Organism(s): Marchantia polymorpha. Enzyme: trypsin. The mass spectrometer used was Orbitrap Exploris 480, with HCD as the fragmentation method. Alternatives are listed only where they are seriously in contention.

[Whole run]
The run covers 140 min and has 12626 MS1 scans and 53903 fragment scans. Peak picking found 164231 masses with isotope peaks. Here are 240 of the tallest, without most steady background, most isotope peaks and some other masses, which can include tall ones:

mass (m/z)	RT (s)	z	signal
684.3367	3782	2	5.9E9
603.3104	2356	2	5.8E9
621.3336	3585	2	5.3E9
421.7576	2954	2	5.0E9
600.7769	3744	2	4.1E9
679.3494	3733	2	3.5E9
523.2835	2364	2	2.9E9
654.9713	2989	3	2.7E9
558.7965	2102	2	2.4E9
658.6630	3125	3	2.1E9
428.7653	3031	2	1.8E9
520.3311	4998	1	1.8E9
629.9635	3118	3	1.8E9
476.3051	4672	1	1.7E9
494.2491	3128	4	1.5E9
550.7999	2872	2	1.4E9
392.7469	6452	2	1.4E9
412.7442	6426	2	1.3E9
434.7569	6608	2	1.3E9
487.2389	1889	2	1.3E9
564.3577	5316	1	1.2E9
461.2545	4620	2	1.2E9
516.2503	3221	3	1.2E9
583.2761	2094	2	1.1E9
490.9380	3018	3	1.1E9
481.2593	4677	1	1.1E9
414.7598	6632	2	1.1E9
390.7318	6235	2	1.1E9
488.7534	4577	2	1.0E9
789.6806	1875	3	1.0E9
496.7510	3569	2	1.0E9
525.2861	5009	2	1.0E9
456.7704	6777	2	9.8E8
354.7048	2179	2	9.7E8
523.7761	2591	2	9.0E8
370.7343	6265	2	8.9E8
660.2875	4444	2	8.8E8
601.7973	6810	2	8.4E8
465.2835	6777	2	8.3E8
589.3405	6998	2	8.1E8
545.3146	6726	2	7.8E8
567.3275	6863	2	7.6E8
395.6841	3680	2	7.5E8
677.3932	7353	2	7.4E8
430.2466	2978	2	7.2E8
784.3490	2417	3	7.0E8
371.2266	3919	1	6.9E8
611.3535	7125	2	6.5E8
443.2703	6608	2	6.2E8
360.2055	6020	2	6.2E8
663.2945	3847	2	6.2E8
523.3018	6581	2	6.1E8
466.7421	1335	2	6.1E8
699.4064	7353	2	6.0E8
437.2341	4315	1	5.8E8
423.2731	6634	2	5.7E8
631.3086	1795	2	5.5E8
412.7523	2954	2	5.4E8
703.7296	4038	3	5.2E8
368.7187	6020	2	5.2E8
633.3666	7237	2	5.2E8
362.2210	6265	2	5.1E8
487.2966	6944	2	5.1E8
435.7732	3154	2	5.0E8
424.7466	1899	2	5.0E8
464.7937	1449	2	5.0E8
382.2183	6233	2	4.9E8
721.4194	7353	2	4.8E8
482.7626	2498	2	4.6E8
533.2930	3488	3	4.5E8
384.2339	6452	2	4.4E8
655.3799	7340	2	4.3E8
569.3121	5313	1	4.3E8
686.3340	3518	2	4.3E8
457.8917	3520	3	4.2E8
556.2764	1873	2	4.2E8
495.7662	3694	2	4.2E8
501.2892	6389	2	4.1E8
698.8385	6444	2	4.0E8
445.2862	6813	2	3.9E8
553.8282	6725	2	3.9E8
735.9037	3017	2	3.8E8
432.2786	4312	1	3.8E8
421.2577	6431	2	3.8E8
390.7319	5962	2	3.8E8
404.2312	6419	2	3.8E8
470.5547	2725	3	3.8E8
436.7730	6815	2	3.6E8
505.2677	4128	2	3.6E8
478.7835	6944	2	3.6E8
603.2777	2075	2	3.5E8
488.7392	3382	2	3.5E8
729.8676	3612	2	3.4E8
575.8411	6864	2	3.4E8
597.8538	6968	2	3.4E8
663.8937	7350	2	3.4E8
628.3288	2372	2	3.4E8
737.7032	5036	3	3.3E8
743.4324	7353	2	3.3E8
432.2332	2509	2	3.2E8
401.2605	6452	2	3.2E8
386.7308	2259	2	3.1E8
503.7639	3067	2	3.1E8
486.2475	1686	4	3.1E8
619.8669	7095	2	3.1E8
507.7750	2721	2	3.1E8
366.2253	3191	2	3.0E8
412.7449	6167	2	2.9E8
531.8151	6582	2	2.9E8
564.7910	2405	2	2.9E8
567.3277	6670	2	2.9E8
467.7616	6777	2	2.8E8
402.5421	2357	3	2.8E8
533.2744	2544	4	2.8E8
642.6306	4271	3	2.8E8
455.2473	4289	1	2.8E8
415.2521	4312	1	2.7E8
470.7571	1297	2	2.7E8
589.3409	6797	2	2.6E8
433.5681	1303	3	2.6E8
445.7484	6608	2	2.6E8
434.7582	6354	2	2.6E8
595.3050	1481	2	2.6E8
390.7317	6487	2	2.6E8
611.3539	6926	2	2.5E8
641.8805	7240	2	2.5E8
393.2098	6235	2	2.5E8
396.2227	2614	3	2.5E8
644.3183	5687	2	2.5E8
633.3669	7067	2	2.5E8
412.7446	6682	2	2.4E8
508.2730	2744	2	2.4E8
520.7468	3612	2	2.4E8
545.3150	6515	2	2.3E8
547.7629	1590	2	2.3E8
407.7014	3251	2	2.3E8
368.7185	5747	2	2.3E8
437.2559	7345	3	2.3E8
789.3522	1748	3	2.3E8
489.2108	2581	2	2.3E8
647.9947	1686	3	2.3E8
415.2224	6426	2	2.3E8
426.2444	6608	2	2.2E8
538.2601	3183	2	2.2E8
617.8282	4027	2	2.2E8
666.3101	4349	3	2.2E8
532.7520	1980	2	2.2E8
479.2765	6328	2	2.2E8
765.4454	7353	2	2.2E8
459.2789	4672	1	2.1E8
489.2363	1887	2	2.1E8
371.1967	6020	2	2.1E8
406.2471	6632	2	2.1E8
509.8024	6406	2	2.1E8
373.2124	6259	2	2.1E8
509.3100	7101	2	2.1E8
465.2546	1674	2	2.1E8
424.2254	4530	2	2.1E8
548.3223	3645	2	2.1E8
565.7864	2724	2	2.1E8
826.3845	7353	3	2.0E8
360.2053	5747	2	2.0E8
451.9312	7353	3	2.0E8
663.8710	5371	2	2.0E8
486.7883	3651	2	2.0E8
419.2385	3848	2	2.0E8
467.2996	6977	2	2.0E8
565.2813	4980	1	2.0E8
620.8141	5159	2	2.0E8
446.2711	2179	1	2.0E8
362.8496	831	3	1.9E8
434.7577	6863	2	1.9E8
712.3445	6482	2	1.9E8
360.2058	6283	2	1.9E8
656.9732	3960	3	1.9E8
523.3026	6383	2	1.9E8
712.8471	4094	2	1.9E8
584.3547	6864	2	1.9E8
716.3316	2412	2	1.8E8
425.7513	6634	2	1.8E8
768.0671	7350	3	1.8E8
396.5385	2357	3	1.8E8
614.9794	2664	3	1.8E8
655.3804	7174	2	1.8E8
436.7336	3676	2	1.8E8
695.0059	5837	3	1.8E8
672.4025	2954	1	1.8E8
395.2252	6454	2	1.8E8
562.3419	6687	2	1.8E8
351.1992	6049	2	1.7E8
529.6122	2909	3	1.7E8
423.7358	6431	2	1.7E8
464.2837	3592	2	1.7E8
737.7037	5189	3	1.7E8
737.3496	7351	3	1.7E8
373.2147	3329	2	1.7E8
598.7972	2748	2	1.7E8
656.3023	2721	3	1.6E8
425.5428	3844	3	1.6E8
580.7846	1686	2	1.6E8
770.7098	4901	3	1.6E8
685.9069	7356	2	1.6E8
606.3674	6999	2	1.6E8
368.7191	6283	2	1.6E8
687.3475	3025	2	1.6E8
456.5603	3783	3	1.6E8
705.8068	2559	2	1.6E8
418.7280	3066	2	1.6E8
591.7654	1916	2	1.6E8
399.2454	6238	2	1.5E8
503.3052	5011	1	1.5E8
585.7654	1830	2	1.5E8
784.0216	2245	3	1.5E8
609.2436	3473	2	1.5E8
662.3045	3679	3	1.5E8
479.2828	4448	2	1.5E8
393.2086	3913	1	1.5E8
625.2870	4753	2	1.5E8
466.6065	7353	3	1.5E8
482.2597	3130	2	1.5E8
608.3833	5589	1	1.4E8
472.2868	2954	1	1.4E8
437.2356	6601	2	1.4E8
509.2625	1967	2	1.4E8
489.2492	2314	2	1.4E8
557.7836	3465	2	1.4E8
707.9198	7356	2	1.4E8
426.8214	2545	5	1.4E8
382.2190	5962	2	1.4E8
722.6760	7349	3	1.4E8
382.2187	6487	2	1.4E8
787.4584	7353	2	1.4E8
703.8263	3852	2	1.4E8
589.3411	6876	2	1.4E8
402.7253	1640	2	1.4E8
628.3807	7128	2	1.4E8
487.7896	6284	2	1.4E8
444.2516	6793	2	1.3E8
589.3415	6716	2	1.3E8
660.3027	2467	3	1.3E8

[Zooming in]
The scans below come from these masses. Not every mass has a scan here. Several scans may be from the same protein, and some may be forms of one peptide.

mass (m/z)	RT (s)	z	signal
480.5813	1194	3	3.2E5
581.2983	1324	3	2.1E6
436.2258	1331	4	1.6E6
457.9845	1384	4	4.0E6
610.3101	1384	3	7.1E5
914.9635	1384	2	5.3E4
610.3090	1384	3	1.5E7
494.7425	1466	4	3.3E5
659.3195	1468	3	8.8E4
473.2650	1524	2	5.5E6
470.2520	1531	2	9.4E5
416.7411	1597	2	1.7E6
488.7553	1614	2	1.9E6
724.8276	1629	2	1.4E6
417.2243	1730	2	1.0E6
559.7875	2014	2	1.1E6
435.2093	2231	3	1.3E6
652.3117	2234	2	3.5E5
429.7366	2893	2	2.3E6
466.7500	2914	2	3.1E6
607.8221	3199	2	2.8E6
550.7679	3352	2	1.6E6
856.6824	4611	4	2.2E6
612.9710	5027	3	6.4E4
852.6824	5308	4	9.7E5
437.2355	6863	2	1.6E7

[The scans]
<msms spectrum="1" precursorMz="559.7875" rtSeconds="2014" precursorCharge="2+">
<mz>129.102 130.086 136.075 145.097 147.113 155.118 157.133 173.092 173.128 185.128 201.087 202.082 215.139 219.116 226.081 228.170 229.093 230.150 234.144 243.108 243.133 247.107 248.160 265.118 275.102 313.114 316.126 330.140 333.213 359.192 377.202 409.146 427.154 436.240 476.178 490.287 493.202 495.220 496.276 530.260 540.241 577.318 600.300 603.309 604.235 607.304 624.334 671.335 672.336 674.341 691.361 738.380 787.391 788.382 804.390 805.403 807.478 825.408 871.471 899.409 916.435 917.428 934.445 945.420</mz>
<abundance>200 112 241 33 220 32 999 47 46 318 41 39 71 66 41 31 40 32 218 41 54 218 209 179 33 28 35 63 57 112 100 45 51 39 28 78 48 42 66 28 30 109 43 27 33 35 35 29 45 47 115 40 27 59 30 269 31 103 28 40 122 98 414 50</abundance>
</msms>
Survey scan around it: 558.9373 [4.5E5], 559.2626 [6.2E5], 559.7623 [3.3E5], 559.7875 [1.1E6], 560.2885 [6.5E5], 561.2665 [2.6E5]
Peak annotations:
147.113 y1
248.160 y2
377.202 y3
490.287 y4
577.318 y5
691.361 y6
805.403 y7
934.445 y8
185.128 b2
129.102 y1-H2O
130.086 y1-NH3
230.150 y2-H2O
359.192 y3-H2O
787.391 y7-H2O
788.382 y7-NH3
916.435 y8-H2O
917.428 y8-NH3
157.133 a2
202.082 internal NS
215.139 internal LE-CO
229.093 internal NN
243.133 internal LE
316.126 internal NNS
Putative peptide: ALENNSLETK - 99%
From: BAT2 N-terminal domain-containing protein (AXG93_1487s1160, A0A176WN51)
Likely co-fragmented peptide: KAEAAEAAEEADNGAVK [z=3] - b6 600.300, y6 603.309, b7 671.335, y7 674.341

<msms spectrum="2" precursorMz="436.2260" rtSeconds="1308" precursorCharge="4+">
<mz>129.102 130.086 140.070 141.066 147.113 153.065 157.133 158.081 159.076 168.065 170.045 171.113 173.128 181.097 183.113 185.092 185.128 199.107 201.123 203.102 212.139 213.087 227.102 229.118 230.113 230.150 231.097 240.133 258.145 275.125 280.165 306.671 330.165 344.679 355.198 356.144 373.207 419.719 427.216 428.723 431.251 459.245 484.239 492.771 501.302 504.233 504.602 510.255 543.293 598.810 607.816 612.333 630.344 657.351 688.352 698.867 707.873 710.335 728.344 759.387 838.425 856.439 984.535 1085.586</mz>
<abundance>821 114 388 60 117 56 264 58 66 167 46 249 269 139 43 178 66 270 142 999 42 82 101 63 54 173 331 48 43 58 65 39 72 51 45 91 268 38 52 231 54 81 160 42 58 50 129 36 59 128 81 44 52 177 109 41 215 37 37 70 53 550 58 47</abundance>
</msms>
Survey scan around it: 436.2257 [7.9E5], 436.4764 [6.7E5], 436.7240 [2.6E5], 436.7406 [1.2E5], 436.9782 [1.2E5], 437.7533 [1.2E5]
Peak annotations:
147.113 y1
373.207 y3
501.302 y4
630.344 y5
759.387 y6
856.439 y7
428.723 y7²⁺
984.535 y8
492.771 y8²⁺
1085.586 y9
543.293 y9²⁺
607.816 y10²⁺
657.351 y11²⁺
707.873 y12²⁺
504.602 y13³⁺
231.097 b2
129.102 y1-H2O
130.086 y1-NH3
258.145 y2-H2O
355.198 y3-H2O
612.333 y5-H2O
306.671 y5-H2O²⁺
838.425 y7-H2O
419.719 y7-H2O²⁺
598.810 y10-H2O²⁺
698.867 y12-H2O²⁺
213.087 b2-H2O
510.255 b5-H2O
203.102 a2
171.113 internal PT-CO
173.128 internal TV-CO
181.097 internal PT-H2O
183.113 internal TV-H2O
199.107 internal PT
201.123 internal TV
212.139 internal TK-H2O
227.102 internal EP
229.118 internal VE
230.150 internal TK
330.165 internal TVE
356.144 internal PEE
427.216 internal EPTV
484.239 internal KPEE
710.335 internal PEEKPE
Putative peptide: TEPTVETKPEEKPEK - 99%
From: H15 domain-containing protein (AXG93_1855s1010, A0A176VLP1)

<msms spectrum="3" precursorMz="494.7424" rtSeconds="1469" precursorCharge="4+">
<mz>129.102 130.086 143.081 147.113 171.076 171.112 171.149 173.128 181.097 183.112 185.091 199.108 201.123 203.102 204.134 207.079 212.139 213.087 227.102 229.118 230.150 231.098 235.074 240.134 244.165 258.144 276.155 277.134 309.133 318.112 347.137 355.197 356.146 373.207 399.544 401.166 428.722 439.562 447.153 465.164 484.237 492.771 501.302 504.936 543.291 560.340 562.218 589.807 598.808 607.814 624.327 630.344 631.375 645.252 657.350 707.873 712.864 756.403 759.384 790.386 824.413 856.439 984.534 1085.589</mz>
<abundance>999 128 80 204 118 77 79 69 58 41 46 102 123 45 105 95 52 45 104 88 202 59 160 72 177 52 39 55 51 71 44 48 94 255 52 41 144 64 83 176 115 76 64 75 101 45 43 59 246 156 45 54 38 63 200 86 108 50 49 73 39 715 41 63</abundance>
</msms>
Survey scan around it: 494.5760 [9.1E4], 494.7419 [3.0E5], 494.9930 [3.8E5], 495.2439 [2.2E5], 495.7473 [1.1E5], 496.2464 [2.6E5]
Relative to scan 2, this peptide measures about 234.07 Da heavier. Shared peaks include that scan's y7²⁺, y8, y8²⁺, y9, y9²⁺, y10²⁺, y11²⁺ and y12²⁺. Moved by the same mass: scan 2's b2 to 465.164 (b4 here).
Peak annotations:
147.113 y1
276.155 y2
373.207 y3
501.302 y4
630.344 y5
759.384 y6
856.439 y7
428.722 y7²⁺
984.534 y8
492.771 y8²⁺
1085.589 y9
543.291 y9²⁺
607.814 y10²⁺
657.350 y11²⁺
707.873 y12²⁺
756.403 y13²⁺
235.074 b2
465.164 b4
562.218 b5
129.102 y1-H2O
130.086 y1-NH3
258.144 y2-H2O
355.197 y3-H2O
598.808 y10-H2O²⁺
171.076 b2-CH4SO
318.112 b3-H2O
401.166 b4-CH4SO
447.153 b4-H2O
645.252 b6-H2O
207.079 a2
171.112 internal PT-CO
173.128 internal TV-CO
181.097 internal PT-H2O
183.112 internal TV-H2O
199.108 internal PT
201.123 internal TV
203.102 internal TE-CO
212.139 internal TK-H2O
213.087 internal TE-H2O
227.102 internal EP
229.118 internal VE
230.150 internal TK
231.098 internal TE
356.146 internal PEE
484.237 internal KPEE
Putative peptide: M[+15.9949]STEPTVETKPEEKPEK - 99%
From: H15 domain-containing protein (AXG93_1855s1010, A0A176VLP1)

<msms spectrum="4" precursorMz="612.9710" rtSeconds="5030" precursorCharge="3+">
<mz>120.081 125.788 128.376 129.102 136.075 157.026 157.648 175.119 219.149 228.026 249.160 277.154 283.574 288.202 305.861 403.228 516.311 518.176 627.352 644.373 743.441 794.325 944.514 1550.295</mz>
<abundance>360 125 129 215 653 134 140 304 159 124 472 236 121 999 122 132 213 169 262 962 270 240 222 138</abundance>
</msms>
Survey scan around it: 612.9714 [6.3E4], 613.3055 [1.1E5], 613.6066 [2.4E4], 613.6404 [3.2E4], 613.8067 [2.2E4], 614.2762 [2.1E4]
Peak annotations:
175.119 y1
288.202 y2
403.228 y3
516.311 y4
644.373 y5
743.441 y6
944.514 y8
277.154 b2
794.325 b7
627.352 y5-NH3
249.160 a2
136.075 immonium Y
Putative peptide: IYGETDDVNSVQLDIR - 99%
From: Magnesium-protoporphyrin IX methyltransferase C-terminal domain-containing protein (AXG93_4242s1170, A0A176VXG3)

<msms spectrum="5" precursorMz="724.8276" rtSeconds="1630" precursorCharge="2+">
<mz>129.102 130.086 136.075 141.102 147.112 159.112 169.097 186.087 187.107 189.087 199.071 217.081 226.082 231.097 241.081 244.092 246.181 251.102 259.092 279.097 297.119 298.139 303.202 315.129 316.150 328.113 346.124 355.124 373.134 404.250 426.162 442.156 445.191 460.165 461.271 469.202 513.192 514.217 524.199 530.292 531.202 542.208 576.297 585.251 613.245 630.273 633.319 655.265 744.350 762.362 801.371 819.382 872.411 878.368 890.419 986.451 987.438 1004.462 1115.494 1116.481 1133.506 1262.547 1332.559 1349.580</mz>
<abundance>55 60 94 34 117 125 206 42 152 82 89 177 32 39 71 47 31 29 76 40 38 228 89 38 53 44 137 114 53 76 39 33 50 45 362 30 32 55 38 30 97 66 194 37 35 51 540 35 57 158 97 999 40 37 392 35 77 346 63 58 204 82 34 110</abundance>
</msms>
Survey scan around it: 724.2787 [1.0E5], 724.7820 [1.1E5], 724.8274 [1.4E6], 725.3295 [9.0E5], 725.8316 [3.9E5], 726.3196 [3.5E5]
Peak annotations:
147.112 y1
246.181 y2
303.202 y3
404.250 y4
461.271 y5
576.297 y6
633.319 y7
762.362 y8
819.382 y9
890.419 y10
1004.462 y11
1133.506 y12
1262.547 y13
1349.580 y14
187.107 b2
316.150 b3
445.191 b4
630.273 b6
129.102 y1-H2O
130.086 y1-NH3
744.350 y8-H2O
801.371 y9-H2O
872.411 y10-H2O
986.451 y11-H2O
987.438 y11-NH3
1115.494 y12-H2O
1116.481 y12-NH3
1332.559 y14-NH3
169.097 b2-H2O
298.139 b3-H2O
542.208 b5-NH3
613.245 b6-NH3
159.112 a2
186.087 internal NA
189.087 internal SE-CO
199.071 internal SE-H2O
217.081 internal SE
226.082 internal EN-H2O
231.097 internal EE-CO
241.081 internal EE-H2O
244.092 internal EN
259.092 internal EE
297.119 internal ENA-H2O
315.129 internal ENA
328.113 internal SEE-H2O
346.124 internal SEE
355.124 internal EEN-H2O
373.134 internal EEN
460.165 internal SEEN
Putative peptide: VSEENAGEGN[+0.9840]GTGVK - 99%
From: Ribosome biogenesis protein BOP1 homolog (AXG93_1658s1000, A0A176WMT8)

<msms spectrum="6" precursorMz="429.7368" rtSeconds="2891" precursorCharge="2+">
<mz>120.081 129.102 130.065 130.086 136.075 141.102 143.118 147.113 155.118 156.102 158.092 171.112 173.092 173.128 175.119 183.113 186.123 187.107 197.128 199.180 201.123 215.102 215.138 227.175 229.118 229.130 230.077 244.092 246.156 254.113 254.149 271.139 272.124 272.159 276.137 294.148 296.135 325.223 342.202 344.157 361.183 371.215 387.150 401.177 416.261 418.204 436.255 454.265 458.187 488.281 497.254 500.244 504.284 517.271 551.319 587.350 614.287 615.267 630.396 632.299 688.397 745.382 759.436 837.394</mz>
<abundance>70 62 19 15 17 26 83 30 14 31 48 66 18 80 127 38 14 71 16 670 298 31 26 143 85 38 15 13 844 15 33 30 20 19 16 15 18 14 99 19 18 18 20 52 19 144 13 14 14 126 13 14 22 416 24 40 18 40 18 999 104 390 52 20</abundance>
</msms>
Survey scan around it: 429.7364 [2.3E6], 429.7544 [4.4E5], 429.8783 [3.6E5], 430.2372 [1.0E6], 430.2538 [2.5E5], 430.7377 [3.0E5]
Peak annotations:
175.119 y1
246.156 y2
361.183 y3
418.204 y4
517.271 y5
632.299 y6
745.382 y7
227.175 b2
342.202 b3
158.092 y1-NH3
229.130 y2-NH3
344.157 y3-NH3
401.177 y4-NH3
500.244 y5-NH3
614.287 y6-H2O
615.267 y6-NH3
199.180 a2
187.107 internal DV-CO
201.123 internal LD-CO
215.102 internal DV
229.118 internal LD
244.092 internal GDA
272.124 internal DVG
387.150 internal DVGD
Putative peptide: ILDVGDAR - 99%
From: Alpha-1,4 glucan phosphorylase (Mp_6g18970, A0AAF6BTM7)

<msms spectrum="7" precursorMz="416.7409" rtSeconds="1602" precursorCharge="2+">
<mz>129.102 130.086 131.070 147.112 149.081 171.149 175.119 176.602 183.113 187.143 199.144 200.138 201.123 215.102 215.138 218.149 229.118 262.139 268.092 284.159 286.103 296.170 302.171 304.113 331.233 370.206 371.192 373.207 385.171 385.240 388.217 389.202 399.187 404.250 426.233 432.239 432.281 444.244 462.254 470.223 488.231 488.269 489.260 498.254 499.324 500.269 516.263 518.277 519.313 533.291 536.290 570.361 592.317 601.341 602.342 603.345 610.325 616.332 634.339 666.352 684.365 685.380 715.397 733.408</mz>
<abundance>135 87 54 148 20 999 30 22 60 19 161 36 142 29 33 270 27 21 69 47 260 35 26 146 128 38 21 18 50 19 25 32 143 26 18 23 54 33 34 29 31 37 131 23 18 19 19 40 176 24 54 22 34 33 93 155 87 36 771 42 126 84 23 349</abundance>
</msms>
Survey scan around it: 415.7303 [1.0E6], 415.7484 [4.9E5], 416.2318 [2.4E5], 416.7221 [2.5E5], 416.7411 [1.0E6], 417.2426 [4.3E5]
Peak annotations:
147.112 y1
218.149 y2
331.233 y3
432.281 y4
519.313 y5
634.339 y6
733.408 y7
199.144 b2
129.102 y1-H2O
130.086 y1-NH3
200.138 y2-H2O
201.123 y2-NH3
616.332 y6-H2O
715.397 y7-H2O
171.149 a2
187.143 internal TL-CO
215.102 internal VD
215.138 internal TL
284.159 internal STL-H2O
286.103 internal DST-H2O
302.171 internal STL
304.113 internal DST
373.207 internal STLA
Putative peptide: VVDSTLAK - 99%
From: Ribosome biogenesis protein BOP1 homolog (AXG93_1658s1000, A0A176WMT8)

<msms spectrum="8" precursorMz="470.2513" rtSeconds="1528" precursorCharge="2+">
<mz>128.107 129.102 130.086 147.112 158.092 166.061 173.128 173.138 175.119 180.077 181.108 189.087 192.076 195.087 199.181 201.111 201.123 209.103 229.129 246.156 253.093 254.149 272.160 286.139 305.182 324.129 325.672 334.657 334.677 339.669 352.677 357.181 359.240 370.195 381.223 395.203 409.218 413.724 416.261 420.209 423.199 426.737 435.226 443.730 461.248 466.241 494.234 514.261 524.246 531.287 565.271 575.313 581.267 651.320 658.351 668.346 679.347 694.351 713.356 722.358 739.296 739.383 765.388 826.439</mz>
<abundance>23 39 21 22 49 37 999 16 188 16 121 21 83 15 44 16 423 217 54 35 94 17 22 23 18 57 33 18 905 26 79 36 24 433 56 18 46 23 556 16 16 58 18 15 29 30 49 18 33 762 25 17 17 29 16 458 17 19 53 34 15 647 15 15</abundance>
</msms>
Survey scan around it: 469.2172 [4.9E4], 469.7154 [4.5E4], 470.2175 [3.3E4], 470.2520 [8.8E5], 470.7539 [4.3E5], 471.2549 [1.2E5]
Peak annotations:
175.119 y1
246.156 y2
359.240 y3
416.261 y4
531.287 y5
668.346 y6
334.677 y6²⁺
739.383 y7
370.195 y7²⁺
426.737 y8²⁺
201.123 b2
272.160 b3
409.218 b4
524.246 b5
581.267 b6
694.351 b7
765.388 b8
158.092 y1-NH3
229.129 y2-NH3
514.261 y5-NH3
651.320 y6-NH3
325.672 y6-H2O²⁺
722.358 y7-NH3
254.149 b3-H2O
173.128 a2
381.223 a4
461.248 prec-H2O²⁺
181.108 internal AH-CO
209.103 internal AH
253.093 internal HD
286.139 internal DGL
324.129 internal AHD
423.199 internal HDGL
Putative peptide: SLAHDGLAR - 99%
From: 40S ribosomal protein S12 (AXG93_1713s1080, A0A176VQY8)

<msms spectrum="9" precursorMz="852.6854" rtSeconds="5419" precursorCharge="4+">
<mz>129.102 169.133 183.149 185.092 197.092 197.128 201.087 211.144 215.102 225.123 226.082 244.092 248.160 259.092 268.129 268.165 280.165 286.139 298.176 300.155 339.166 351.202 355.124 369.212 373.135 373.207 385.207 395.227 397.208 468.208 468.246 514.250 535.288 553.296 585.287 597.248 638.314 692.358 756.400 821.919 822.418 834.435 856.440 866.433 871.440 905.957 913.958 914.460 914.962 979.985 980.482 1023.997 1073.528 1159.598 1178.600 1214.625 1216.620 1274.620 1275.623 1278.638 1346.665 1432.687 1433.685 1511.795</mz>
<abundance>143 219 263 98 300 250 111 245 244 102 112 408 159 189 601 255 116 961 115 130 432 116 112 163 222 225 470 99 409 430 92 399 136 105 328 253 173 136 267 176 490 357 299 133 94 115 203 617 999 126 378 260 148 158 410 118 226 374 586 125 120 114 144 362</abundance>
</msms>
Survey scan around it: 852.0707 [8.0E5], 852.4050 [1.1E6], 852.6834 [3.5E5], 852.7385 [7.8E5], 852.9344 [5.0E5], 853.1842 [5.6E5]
Against scan 3, this peptide measures about 1431.77 Da heavier. Shared peaks include scan 3's y3, y7 and y13²⁺.
Peak annotations:
373.207 y3
856.440 y7
1214.625 y10
1511.795 y13
756.400 y13²⁺
871.440 y15²⁺
914.962 y16²⁺
980.482 y17²⁺
1023.997 y18²⁺
1073.528 y19²⁺
1178.600 y21²⁺
1278.638 y23²⁺
215.102 b2
286.139 b3
385.207 b4
514.250 b5
585.287 b6
129.102 y1-H2O
905.957 y16-H2O²⁺
197.092 b2-H2O
268.129 b3-H2O
638.314 b7-H2O
834.435 b9-H2O
169.133 internal PV-CO
183.149 internal PI-CO
197.128 internal PV
201.087 internal EA
211.144 internal PI
259.092 internal EE
268.165 internal APV
280.165 internal PTV-H2O
298.176 internal PTV
300.155 internal AVE
397.208 internal PVAE
Putative peptide: [+42.0106]-ATAVEAAPVAEPIVSMSTEPTVETKPEEKPEK - 99%
From: H15 domain-containing protein (AXG93_1855s1010, A0A176VLP1)

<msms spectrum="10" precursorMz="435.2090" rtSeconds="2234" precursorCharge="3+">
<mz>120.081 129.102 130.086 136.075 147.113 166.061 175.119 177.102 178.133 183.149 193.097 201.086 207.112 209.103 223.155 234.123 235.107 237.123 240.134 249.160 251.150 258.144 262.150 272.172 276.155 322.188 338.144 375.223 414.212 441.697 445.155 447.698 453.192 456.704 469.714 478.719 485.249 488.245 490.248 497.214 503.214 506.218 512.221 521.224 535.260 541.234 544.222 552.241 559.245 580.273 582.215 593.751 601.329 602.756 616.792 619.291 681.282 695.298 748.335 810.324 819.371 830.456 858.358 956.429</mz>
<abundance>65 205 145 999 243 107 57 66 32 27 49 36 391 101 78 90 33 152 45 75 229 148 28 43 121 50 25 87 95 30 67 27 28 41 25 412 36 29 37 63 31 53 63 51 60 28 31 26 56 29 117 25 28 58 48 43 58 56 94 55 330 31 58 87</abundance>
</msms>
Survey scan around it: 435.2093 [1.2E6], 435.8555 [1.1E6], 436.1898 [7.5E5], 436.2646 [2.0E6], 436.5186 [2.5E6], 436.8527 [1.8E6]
Peak annotations:
147.113 y1
276.155 y2
375.223 y3
490.248 y4
619.291 y5
748.335 y6
819.371 y7
956.429 y8
478.719 y8²⁺
535.260 y9²⁺
616.792 y10²⁺
235.107 b2
485.249 b4
129.102 y1-H2O
130.086 y1-NH3
258.144 y2-H2O
469.714 y8-H2O²⁺
234.123 b4-H2O²⁺
207.112 a2
201.086 internal AE
209.103 internal HA
223.155 internal LH-CO
251.150 internal LH
322.188 internal LHA
338.144 internal HAE
414.212 internal YLH
445.155 internal AEED
136.075 immonium Y
Putative peptide: AYLHAEEDVEK - 99%
From: Magnesium-protoporphyrin IX methyltransferase C-terminal domain-containing protein (AXG93_4242s1170, A0A176VXG3)

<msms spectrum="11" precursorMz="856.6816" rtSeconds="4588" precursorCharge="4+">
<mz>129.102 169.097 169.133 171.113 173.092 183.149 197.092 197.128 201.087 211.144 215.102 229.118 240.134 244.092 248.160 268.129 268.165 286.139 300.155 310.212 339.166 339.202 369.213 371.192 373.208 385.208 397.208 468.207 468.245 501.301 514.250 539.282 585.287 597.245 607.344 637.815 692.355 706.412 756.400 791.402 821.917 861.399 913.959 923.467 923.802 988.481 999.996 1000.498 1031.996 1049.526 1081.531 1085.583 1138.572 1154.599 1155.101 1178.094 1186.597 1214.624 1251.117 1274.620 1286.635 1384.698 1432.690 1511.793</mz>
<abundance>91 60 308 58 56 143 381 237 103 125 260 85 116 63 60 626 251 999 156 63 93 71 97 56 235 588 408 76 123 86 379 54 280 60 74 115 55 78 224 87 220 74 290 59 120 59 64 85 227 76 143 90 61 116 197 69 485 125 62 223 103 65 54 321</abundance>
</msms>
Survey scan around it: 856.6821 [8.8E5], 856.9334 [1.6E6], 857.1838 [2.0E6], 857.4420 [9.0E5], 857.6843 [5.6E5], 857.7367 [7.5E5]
Compared with scan 9, the neutral mass is about 15.98 Da heavier. Recurring here: scan 9's b3, b4, b5, b6, y3, y10, y13 and y13²⁺. Moved by the same mass, divided by the ion's charge: scan 9's y17²⁺ to 988.481, y18²⁺ to 1031.996, y19²⁺ to 1081.531, y21²⁺ to 1186.597, y23²⁺ to 1286.635.
Peak annotations:
373.208 y3
501.301 y4
1085.583 y9
1214.624 y10
1511.793 y13
756.400 y13²⁺
988.481 y17²⁺
1031.996 y18²⁺
1081.531 y19²⁺
1186.597 y21²⁺
791.402 y21³⁺
1251.117 y22²⁺
1286.635 y23²⁺
1384.698 y25²⁺
215.102 b2
286.139 b3
385.208 b4
514.250 b5
585.287 b6
129.102 y1-H2O
371.192 y6-H2O²⁺
999.996 y18-CH4SO²⁺
1049.526 y19-CH4SO²⁺
1154.599 y21-CH4SO²⁺
1178.094 y21-NH3²⁺
197.092 b2-H2O
268.129 b3-H2O
169.097 internal AP
169.133 internal PV-CO
171.113 internal AV
173.092 internal TA
183.149 internal PI-CO
197.128 internal PV
201.087 internal EA
211.144 internal PI
229.118 internal VE
240.134 internal AAP
268.165 internal APV
300.155 internal AVE
310.212 internal PIV
339.202 internal AAPV
397.208 internal PVAE
607.344 internal PVAEPI
1000.498 y18-CH4SO²⁺ 13C
1155.101 y21-CH4SO²⁺ 13C
Putative peptide: [+42.0106]-ATAVEAAPVAEPIVSM[+15.9949]STEPTVETKPEEKPEK - 99%
From: H15 domain-containing protein (AXG93_1855s1010, A0A176VLP1)

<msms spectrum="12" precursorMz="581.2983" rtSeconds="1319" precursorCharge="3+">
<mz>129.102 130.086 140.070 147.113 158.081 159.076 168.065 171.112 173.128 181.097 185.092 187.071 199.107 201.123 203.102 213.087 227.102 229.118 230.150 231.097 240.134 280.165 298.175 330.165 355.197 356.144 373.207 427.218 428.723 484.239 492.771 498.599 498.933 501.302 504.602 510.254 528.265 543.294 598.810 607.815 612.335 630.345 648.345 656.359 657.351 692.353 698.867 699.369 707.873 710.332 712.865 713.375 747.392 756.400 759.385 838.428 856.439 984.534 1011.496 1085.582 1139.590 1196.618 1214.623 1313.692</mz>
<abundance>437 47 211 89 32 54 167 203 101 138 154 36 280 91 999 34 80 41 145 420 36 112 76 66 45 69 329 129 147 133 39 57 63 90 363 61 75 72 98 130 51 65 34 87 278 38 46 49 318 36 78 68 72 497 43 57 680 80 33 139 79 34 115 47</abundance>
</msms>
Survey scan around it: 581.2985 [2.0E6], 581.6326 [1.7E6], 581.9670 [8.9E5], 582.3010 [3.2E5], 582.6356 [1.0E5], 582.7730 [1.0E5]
The same neutral mass as scan 2, at another charge and at about the same time. The peaks in common include scan 2's y8, y8²⁺, y9, y9²⁺, y10²⁺, y11²⁺, y12²⁺ and y13³⁺.
Peak annotations:
147.113 y1
373.207 y3
501.302 y4
630.345 y5
759.385 y6
856.439 y7
428.723 y7²⁺
984.534 y8
492.771 y8²⁺
1085.582 y9
543.294 y9²⁺
1214.623 y10
607.815 y10²⁺
1313.692 y11
657.351 y11²⁺
707.873 y12²⁺
756.400 y13²⁺
504.602 y13³⁺
231.097 b2
528.265 b5
129.102 y1-H2O
130.086 y1-NH3
355.197 y3-H2O
612.335 y5-H2O
838.428 y7-H2O
1196.618 y10-H2O
598.810 y10-H2O²⁺
648.345 y11-H2O²⁺
698.867 y12-H2O²⁺
747.392 y13-H2O²⁺
213.087 b2-H2O
510.254 b5-H2O
203.102 a2
171.112 internal PT-CO
173.128 internal TV-CO
181.097 internal PT-H2O
199.107 internal PT
201.123 internal TV
227.102 internal EP
229.118 internal VE
230.150 internal TK
280.165 internal PTV-H2O
298.175 internal PTV
330.165 internal TVE
356.144 internal PEE
427.218 internal EPTV
484.239 internal KPEE
656.359 internal PTVETK
710.332 internal PEEKPE
699.369 y12-H2O²⁺ 13C
Putative peptide: TEPTVETKPEEKPEK - 99%
From: H15 domain-containing protein (AXG93_1855s1010, A0A176VLP1)

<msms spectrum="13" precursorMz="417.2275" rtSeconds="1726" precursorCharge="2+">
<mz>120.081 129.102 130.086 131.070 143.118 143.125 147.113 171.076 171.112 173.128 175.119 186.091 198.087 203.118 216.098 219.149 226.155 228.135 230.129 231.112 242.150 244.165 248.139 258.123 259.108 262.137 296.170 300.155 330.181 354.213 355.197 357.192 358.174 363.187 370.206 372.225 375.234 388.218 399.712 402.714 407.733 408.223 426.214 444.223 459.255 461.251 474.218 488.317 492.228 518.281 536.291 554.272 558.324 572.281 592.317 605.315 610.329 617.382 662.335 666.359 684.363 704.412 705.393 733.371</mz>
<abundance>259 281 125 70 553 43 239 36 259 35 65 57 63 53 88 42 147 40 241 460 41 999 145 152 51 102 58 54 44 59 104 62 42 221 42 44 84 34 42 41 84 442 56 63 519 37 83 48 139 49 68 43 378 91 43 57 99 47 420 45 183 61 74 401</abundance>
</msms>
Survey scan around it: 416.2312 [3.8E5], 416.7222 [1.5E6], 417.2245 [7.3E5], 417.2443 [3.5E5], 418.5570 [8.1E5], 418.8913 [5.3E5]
Peak annotations:
147.113 y1
244.165 y2
372.225 y3
459.255 y4
230.129 y4²⁺
558.324 y5
705.393 y6
129.102 y1-H2O
130.086 y1-NH3
226.155 y2-H2O
354.213 y3-H2O
355.197 y3-NH3
258.123 b2-H2O
259.108 b2-NH3
357.192 b3-H2O
358.174 b3-NH3
444.223 b4-H2O
572.281 b5-H2O
248.139 a2
408.223 prec-H2O²⁺
198.087 internal SQ-H2O
216.098 internal SQ
120.081 immonium F
Putative peptide: QFVSQPK - 99%
From: BAT2 N-terminal domain-containing protein (AXG93_1487s1160, A0A176WN51)
Likely co-fragmented peptide: VAGLETDK [z=2] - b2 171.112, b3 228.135, y2 262.137, y3 363.187, y4 492.228, y5 605.315, y6 662.335, y7 733.371

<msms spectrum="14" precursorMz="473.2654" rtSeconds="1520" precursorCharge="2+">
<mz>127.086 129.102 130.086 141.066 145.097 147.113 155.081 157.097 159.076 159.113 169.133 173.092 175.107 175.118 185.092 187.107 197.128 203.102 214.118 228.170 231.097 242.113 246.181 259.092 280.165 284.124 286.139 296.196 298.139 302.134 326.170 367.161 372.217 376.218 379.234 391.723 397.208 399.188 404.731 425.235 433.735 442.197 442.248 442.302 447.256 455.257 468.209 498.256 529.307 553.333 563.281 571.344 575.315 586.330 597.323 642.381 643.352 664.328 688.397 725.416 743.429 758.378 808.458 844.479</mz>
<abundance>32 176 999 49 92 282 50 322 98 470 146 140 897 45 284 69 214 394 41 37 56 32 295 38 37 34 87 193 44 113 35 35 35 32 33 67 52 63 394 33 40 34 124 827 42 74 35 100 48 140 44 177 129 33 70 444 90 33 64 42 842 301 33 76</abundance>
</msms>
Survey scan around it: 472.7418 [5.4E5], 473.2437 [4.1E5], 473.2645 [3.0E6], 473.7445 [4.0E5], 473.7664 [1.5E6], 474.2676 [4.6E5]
Peak annotations:
147.113 y1
246.181 y2
442.302 y4
571.344 y5
642.381 y6
743.429 y7
372.217 y7²⁺
844.479 y8
203.102 b2
129.102 y1-H2O
130.086 y1-NH3
228.170 y2-H2O
553.333 y5-H2O
725.416 y7-H2O
185.092 b2-H2O
286.139 b3-H2O
175.107 a2
145.097 internal TA-CO
155.081 internal TA-H2O
169.133 internal PV-CO
173.092 internal TA
197.128 internal PV
296.196 internal PVV
298.139 internal AEP
326.170 internal EPV
397.208 internal AEPV
399.188 internal TAEP
Putative peptide: TTTAEPVVK - 99%
From: H15 domain-containing protein (AXG93_1855s1010, A0A176VLP1)
Likely co-fragmented peptide: SVDGGPGVTR [z=2] - y1 175.118, b2 187.107, b3 302.134, y5 529.307, y6 586.330, y7 643.352, y8 758.378

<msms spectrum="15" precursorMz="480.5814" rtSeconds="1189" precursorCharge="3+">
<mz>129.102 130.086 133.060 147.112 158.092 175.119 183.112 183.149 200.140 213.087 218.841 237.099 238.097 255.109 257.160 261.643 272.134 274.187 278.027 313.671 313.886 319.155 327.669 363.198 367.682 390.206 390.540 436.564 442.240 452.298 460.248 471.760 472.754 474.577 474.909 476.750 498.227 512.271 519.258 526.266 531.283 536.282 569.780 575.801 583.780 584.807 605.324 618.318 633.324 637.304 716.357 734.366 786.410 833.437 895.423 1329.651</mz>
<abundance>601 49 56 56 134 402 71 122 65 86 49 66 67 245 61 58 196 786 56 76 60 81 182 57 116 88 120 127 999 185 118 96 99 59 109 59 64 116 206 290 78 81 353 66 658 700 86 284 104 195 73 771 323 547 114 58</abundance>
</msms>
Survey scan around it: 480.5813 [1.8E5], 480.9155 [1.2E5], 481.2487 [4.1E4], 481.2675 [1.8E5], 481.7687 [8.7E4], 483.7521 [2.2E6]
Peak annotations:
175.119 y1
274.187 y2
460.248 y4
531.283 y5
618.318 y6
786.410 y8
471.760 y9²⁺
536.282 y10²⁺
584.807 y11²⁺
390.206 y11³⁺
272.134 b2
498.227 b4
327.669 b5²⁺
519.258 b10²⁺
583.780 b11²⁺
158.092 y1-NH3
257.160 y2-NH3
442.240 y4-H2O
575.801 y11-H2O²⁺
255.109 b2-NH3
637.304 b5-NH3
319.155 b5-NH3²⁺
367.682 b6-NH3²⁺
474.577 prec-H2O³⁺
474.909 prec-NH3³⁺
390.540 y11³⁺ 13C
Putative peptide: DRPERPASAGEVR - 99%
From: BAT2 N-terminal domain-containing protein (AXG93_1487s1160, A0A176WN51)
Likely co-fragmented peptide: KVEELTSR [z=2] - y3 363.198, y5 605.324, y6 734.366, y7 833.437

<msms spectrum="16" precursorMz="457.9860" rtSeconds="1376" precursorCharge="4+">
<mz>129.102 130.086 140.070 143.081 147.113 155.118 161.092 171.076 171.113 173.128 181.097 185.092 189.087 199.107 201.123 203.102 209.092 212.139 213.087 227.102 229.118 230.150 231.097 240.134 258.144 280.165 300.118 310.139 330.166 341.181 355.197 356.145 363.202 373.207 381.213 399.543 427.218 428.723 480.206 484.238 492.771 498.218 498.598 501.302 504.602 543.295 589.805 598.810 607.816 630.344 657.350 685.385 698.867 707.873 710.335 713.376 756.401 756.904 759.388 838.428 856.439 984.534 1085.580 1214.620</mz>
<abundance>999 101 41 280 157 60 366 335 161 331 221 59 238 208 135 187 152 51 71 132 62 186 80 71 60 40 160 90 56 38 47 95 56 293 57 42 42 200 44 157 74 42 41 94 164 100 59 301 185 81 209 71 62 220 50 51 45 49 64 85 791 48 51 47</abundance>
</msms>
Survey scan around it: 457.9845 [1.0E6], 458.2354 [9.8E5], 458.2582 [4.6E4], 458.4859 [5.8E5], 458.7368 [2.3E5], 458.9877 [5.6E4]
Relative to scan 2, the neutral mass is about 87.04 Da heavier. Recurring here: that scan's y8, y8²⁺, y9, y9²⁺, y10²⁺, y11²⁺, y12²⁺ and y13³⁺.
Peak annotations:
147.113 y1
373.207 y3
501.302 y4
630.344 y5
759.388 y6
856.439 y7
428.723 y7²⁺
984.534 y8
492.771 y8²⁺
1085.580 y9
543.295 y9²⁺
1214.620 y10
607.816 y10²⁺
657.350 y11²⁺
707.873 y12²⁺
756.401 y13²⁺
504.602 y13³⁺
189.087 b2
129.102 y1-H2O
130.086 y1-NH3
258.144 y2-H2O
355.197 y3-H2O
838.428 y7-H2O
598.810 y10-H2O²⁺
698.867 y12-H2O²⁺
171.076 b2-H2O
300.118 b3-H2O
498.218 b5-H2O
161.092 a2
171.113 internal PT-CO
173.128 internal TV-CO
181.097 internal PT-H2O
199.107 internal PT
201.123 internal TV
203.102 internal TE-CO
209.092 internal EP-H2O
212.139 internal TK-H2O
213.087 internal TE-H2O
227.102 internal EP
229.118 internal VE
230.150 internal TK
231.097 internal TE
330.166 internal TVE
356.145 internal PEE
427.218 internal EPTV
484.238 internal KPEE
710.335 internal PEEKPE
756.904 y13²⁺ 13C
Putative peptide: STEPTVETKPEEKPEK - 99%
From: H15 domain-containing protein (AXG93_1855s1010, A0A176VLP1)

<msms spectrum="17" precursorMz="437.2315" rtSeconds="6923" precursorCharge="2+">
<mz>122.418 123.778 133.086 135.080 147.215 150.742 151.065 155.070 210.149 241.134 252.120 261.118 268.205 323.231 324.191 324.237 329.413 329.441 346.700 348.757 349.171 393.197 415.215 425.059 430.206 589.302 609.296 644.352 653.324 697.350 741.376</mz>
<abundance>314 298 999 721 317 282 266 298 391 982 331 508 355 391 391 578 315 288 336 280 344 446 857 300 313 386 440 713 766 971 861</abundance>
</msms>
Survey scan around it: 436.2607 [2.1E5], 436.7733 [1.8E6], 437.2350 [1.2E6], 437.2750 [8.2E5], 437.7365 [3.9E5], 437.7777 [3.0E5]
Peak annotations: no ion series assigned
Putative peptide: unassigned

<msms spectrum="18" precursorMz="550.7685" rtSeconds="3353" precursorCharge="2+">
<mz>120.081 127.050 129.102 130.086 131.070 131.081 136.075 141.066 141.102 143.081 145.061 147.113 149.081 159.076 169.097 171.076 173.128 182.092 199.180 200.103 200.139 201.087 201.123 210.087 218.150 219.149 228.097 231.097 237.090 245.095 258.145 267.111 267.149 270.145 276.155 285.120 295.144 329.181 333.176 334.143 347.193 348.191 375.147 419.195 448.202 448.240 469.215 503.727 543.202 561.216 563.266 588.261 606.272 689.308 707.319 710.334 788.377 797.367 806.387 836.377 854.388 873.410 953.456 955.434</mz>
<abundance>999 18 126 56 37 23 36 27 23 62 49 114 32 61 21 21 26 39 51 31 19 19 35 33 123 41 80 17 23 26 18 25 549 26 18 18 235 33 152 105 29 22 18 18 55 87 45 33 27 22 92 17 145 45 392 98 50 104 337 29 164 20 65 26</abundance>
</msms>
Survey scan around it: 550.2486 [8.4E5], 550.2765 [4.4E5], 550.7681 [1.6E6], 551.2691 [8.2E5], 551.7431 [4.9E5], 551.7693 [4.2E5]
Peak annotations:
147.113 y1
276.155 y2
333.176 y3
448.202 y4
606.272 y6
707.319 y7
806.387 y8
953.456 y9
295.144 b2
129.102 y1-H2O
130.086 y1-NH3
258.145 y2-H2O
588.261 y6-H2O
689.308 y7-H2O
788.377 y8-H2O
267.149 a2
131.081 internal TG-CO
141.066 internal TG-H2O
159.076 internal TG
173.128 internal VT-CO
201.123 internal VT
348.191 internal FVT
120.081 immonium F
Putative peptide: FFVTGTDGEK - 90%
From: Alpha-1,4 glucan phosphorylase (Mp_6g18970, A0AAF6BTM7)

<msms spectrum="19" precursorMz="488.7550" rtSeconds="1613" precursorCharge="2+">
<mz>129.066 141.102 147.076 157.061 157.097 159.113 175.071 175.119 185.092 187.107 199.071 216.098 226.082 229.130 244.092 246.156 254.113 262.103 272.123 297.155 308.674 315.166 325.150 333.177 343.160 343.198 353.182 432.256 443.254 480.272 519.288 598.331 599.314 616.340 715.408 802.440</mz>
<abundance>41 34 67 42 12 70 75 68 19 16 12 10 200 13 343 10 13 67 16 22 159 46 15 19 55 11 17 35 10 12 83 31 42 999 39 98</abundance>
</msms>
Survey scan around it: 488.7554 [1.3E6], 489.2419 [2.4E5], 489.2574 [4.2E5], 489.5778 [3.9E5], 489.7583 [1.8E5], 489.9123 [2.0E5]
Peak annotations:
175.119 y1
246.156 y2
432.256 y4
519.288 y5
616.340 y6
308.674 y6²⁺
715.408 y7
802.440 y8
175.071 b2
262.103 b3
229.130 y2-NH3
598.331 y6-H2O
599.314 y6-NH3
157.061 b2-H2O
244.092 b3-H2O
343.160 b4-H2O
147.076 a2
157.097 internal PS-CO
159.113 internal SV-CO
185.092 internal PS
187.107 internal SV
254.113 internal PSS-H2O
272.123 internal PSS
Putative peptide: SSSVPSSVAR - 99%
From: Phospholipid-transporting ATPase (AXG93_731s1310, A0A176VNV0)

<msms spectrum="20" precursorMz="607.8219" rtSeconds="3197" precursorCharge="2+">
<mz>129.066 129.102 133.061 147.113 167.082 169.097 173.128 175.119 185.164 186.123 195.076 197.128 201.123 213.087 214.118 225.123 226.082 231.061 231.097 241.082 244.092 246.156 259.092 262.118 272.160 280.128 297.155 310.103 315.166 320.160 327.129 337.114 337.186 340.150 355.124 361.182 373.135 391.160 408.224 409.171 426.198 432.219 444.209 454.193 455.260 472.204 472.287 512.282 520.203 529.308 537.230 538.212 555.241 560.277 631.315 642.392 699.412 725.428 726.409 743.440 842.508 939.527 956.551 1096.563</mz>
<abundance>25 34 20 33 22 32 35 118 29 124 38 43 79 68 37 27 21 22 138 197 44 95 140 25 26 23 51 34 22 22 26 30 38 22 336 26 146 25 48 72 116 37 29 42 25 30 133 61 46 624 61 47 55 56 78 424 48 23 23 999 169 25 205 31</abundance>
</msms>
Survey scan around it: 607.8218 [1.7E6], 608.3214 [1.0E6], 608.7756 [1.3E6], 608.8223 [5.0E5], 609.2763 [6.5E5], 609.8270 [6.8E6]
Peak annotations:
175.119 y1
472.287 y4
529.308 y5
642.392 y6
743.440 y7
842.508 y8
956.551 y9
259.092 b2
373.135 b3
472.204 b4
455.260 y4-NH3
512.282 y5-NH3
725.428 y7-H2O
726.409 y7-NH3
939.527 y9-NH3
241.082 b2-H2O
355.124 b3-H2O
454.193 b4-H2O
555.241 b5-H2O
231.097 a2
444.209 a4
173.128 internal VT-CO
186.123 internal NV-CO
201.123 internal VT
214.118 internal NV
226.082 internal EN-H2O
244.092 internal EN
272.160 internal TLG
297.155 internal NVT-H2O
315.166 internal NVT
Putative peptide: EENVTLGPTVR - 99%
From: 40S ribosomal protein S14 (AXG93_3310s1150, A0A176W3G3)

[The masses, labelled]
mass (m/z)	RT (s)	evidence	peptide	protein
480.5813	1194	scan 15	DRPERPASAGEVR	BAT2 N-terminal domain-containing protein (A0A176WN51)
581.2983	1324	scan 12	TEPTVETKPEEKPEK	H15 domain-containing protein (A0A176VLP1)
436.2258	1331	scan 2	TEPTVETKPEEKPEK	H15 domain-containing protein (A0A176VLP1)
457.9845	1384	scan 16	STEPTVETKPEEKPEK	H15 domain-containing protein (A0A176VLP1)
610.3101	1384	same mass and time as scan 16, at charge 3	STEPTVETKPEEKPEK	H15 domain-containing protein (A0A176VLP1)
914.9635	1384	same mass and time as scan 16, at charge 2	STEPTVETKPEEKPEK	H15 domain-containing protein (A0A176VLP1)
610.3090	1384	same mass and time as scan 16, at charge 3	STEPTVETKPEEKPEK	H15 domain-containing protein (A0A176VLP1)
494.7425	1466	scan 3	M[+15.9949]STEPTVETKPEEKPEK	H15 domain-containing protein (A0A176VLP1)
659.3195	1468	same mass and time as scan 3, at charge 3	M[+15.9949]STEPTVETKPEEKPEK	H15 domain-containing protein (A0A176VLP1)
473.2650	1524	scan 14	TTTAEPVVK	H15 domain-containing protein (A0A176VLP1)
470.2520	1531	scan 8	SLAHDGLAR	40S ribosomal protein S12 (A0A176VQY8)
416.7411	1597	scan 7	VVDSTLAK	Ribosome biogenesis protein BOP1 homolog (A0A176WMT8)
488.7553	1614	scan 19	SSSVPSSVAR	Phospholipid-transporting ATPase (A0A176VNV0)
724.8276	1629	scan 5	VSEENAGEGN[+0.9840]GTGVK	Ribosome biogenesis protein BOP1 homolog (A0A176WMT8)
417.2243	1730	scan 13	QFVSQPK	BAT2 N-terminal domain-containing protein (A0A176WN51)
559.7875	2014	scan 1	ALENNSLETK	BAT2 N-terminal domain-containing protein (A0A176WN51)
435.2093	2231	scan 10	AYLHAEEDVEK	Magnesium-protoporphyrin IX methyltransferase C-terminal domain-containing protein (A0A176VXG3)
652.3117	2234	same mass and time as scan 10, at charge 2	AYLHAEEDVEK	Magnesium-protoporphyrin IX methyltransferase C-terminal domain-containing protein (A0A176VXG3)
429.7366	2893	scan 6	ILDVGDAR	Alpha-1,4 glucan phosphorylase (A0AAF6BTM7)
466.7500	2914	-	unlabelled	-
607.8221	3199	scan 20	EENVTLGPTVR	40S ribosomal protein S14 (A0A176W3G3)
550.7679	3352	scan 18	FFVTGTDGEK	Alpha-1,4 glucan phosphorylase (A0AAF6BTM7)
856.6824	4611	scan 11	[+42.0106]-ATAVEAAPVAEPIVSM[+15.9949]STEPTVETKPEEKPEK	H15 domain-containing protein (A0A176VLP1)
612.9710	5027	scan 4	IYGETDDVNSVQLDIR	Magnesium-protoporphyrin IX methyltransferase C-terminal domain-containing protein (A0A176VXG3)
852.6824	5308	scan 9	[+42.0106]-ATAVEAAPVAEPIVSMSTEPTVETKPEEKPEK	H15 domain-containing protein (A0A176VLP1)
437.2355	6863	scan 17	unlabelled	-

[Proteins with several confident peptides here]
- Scans 1, 13 and 15: 3 peptides of BAT2 N-terminal domain-containing protein (AXG93_1487s1160, A0A176WN51). These scans cover residues 558-570, 722-731 and 1207-1213 of its 2053 residues.
- Scans 2, 3, 9, 11, 12, 14 and 16: 5 peptides of H15 domain-containing protein (AXG93_1855s1010, A0A176VLP1). These scans cover residues 2-33 and 146-154 of its 299 residues.
- Scans 4 and 10: 2 peptides of Magnesium-protoporphyrin IX methyltransferase C-terminal domain-containing protein (AXG93_4242s1170, A0A176VXG3). These scans cover residues 115-130 and 282-292 of its 336 residues.
- Scans 5 and 7: 2 peptides of Ribosome biogenesis protein BOP1 homolog (AXG93_1658s1000, A0A176WMT8). These scans cover residues 137-159 of its 829 residues.
- Scans 6 and 18: 2 peptides of Alpha-1,4 glucan phosphorylase (Mp_6g18970, A0AAF6BTM7). These scans cover residues 187-204 of its 1068 residues.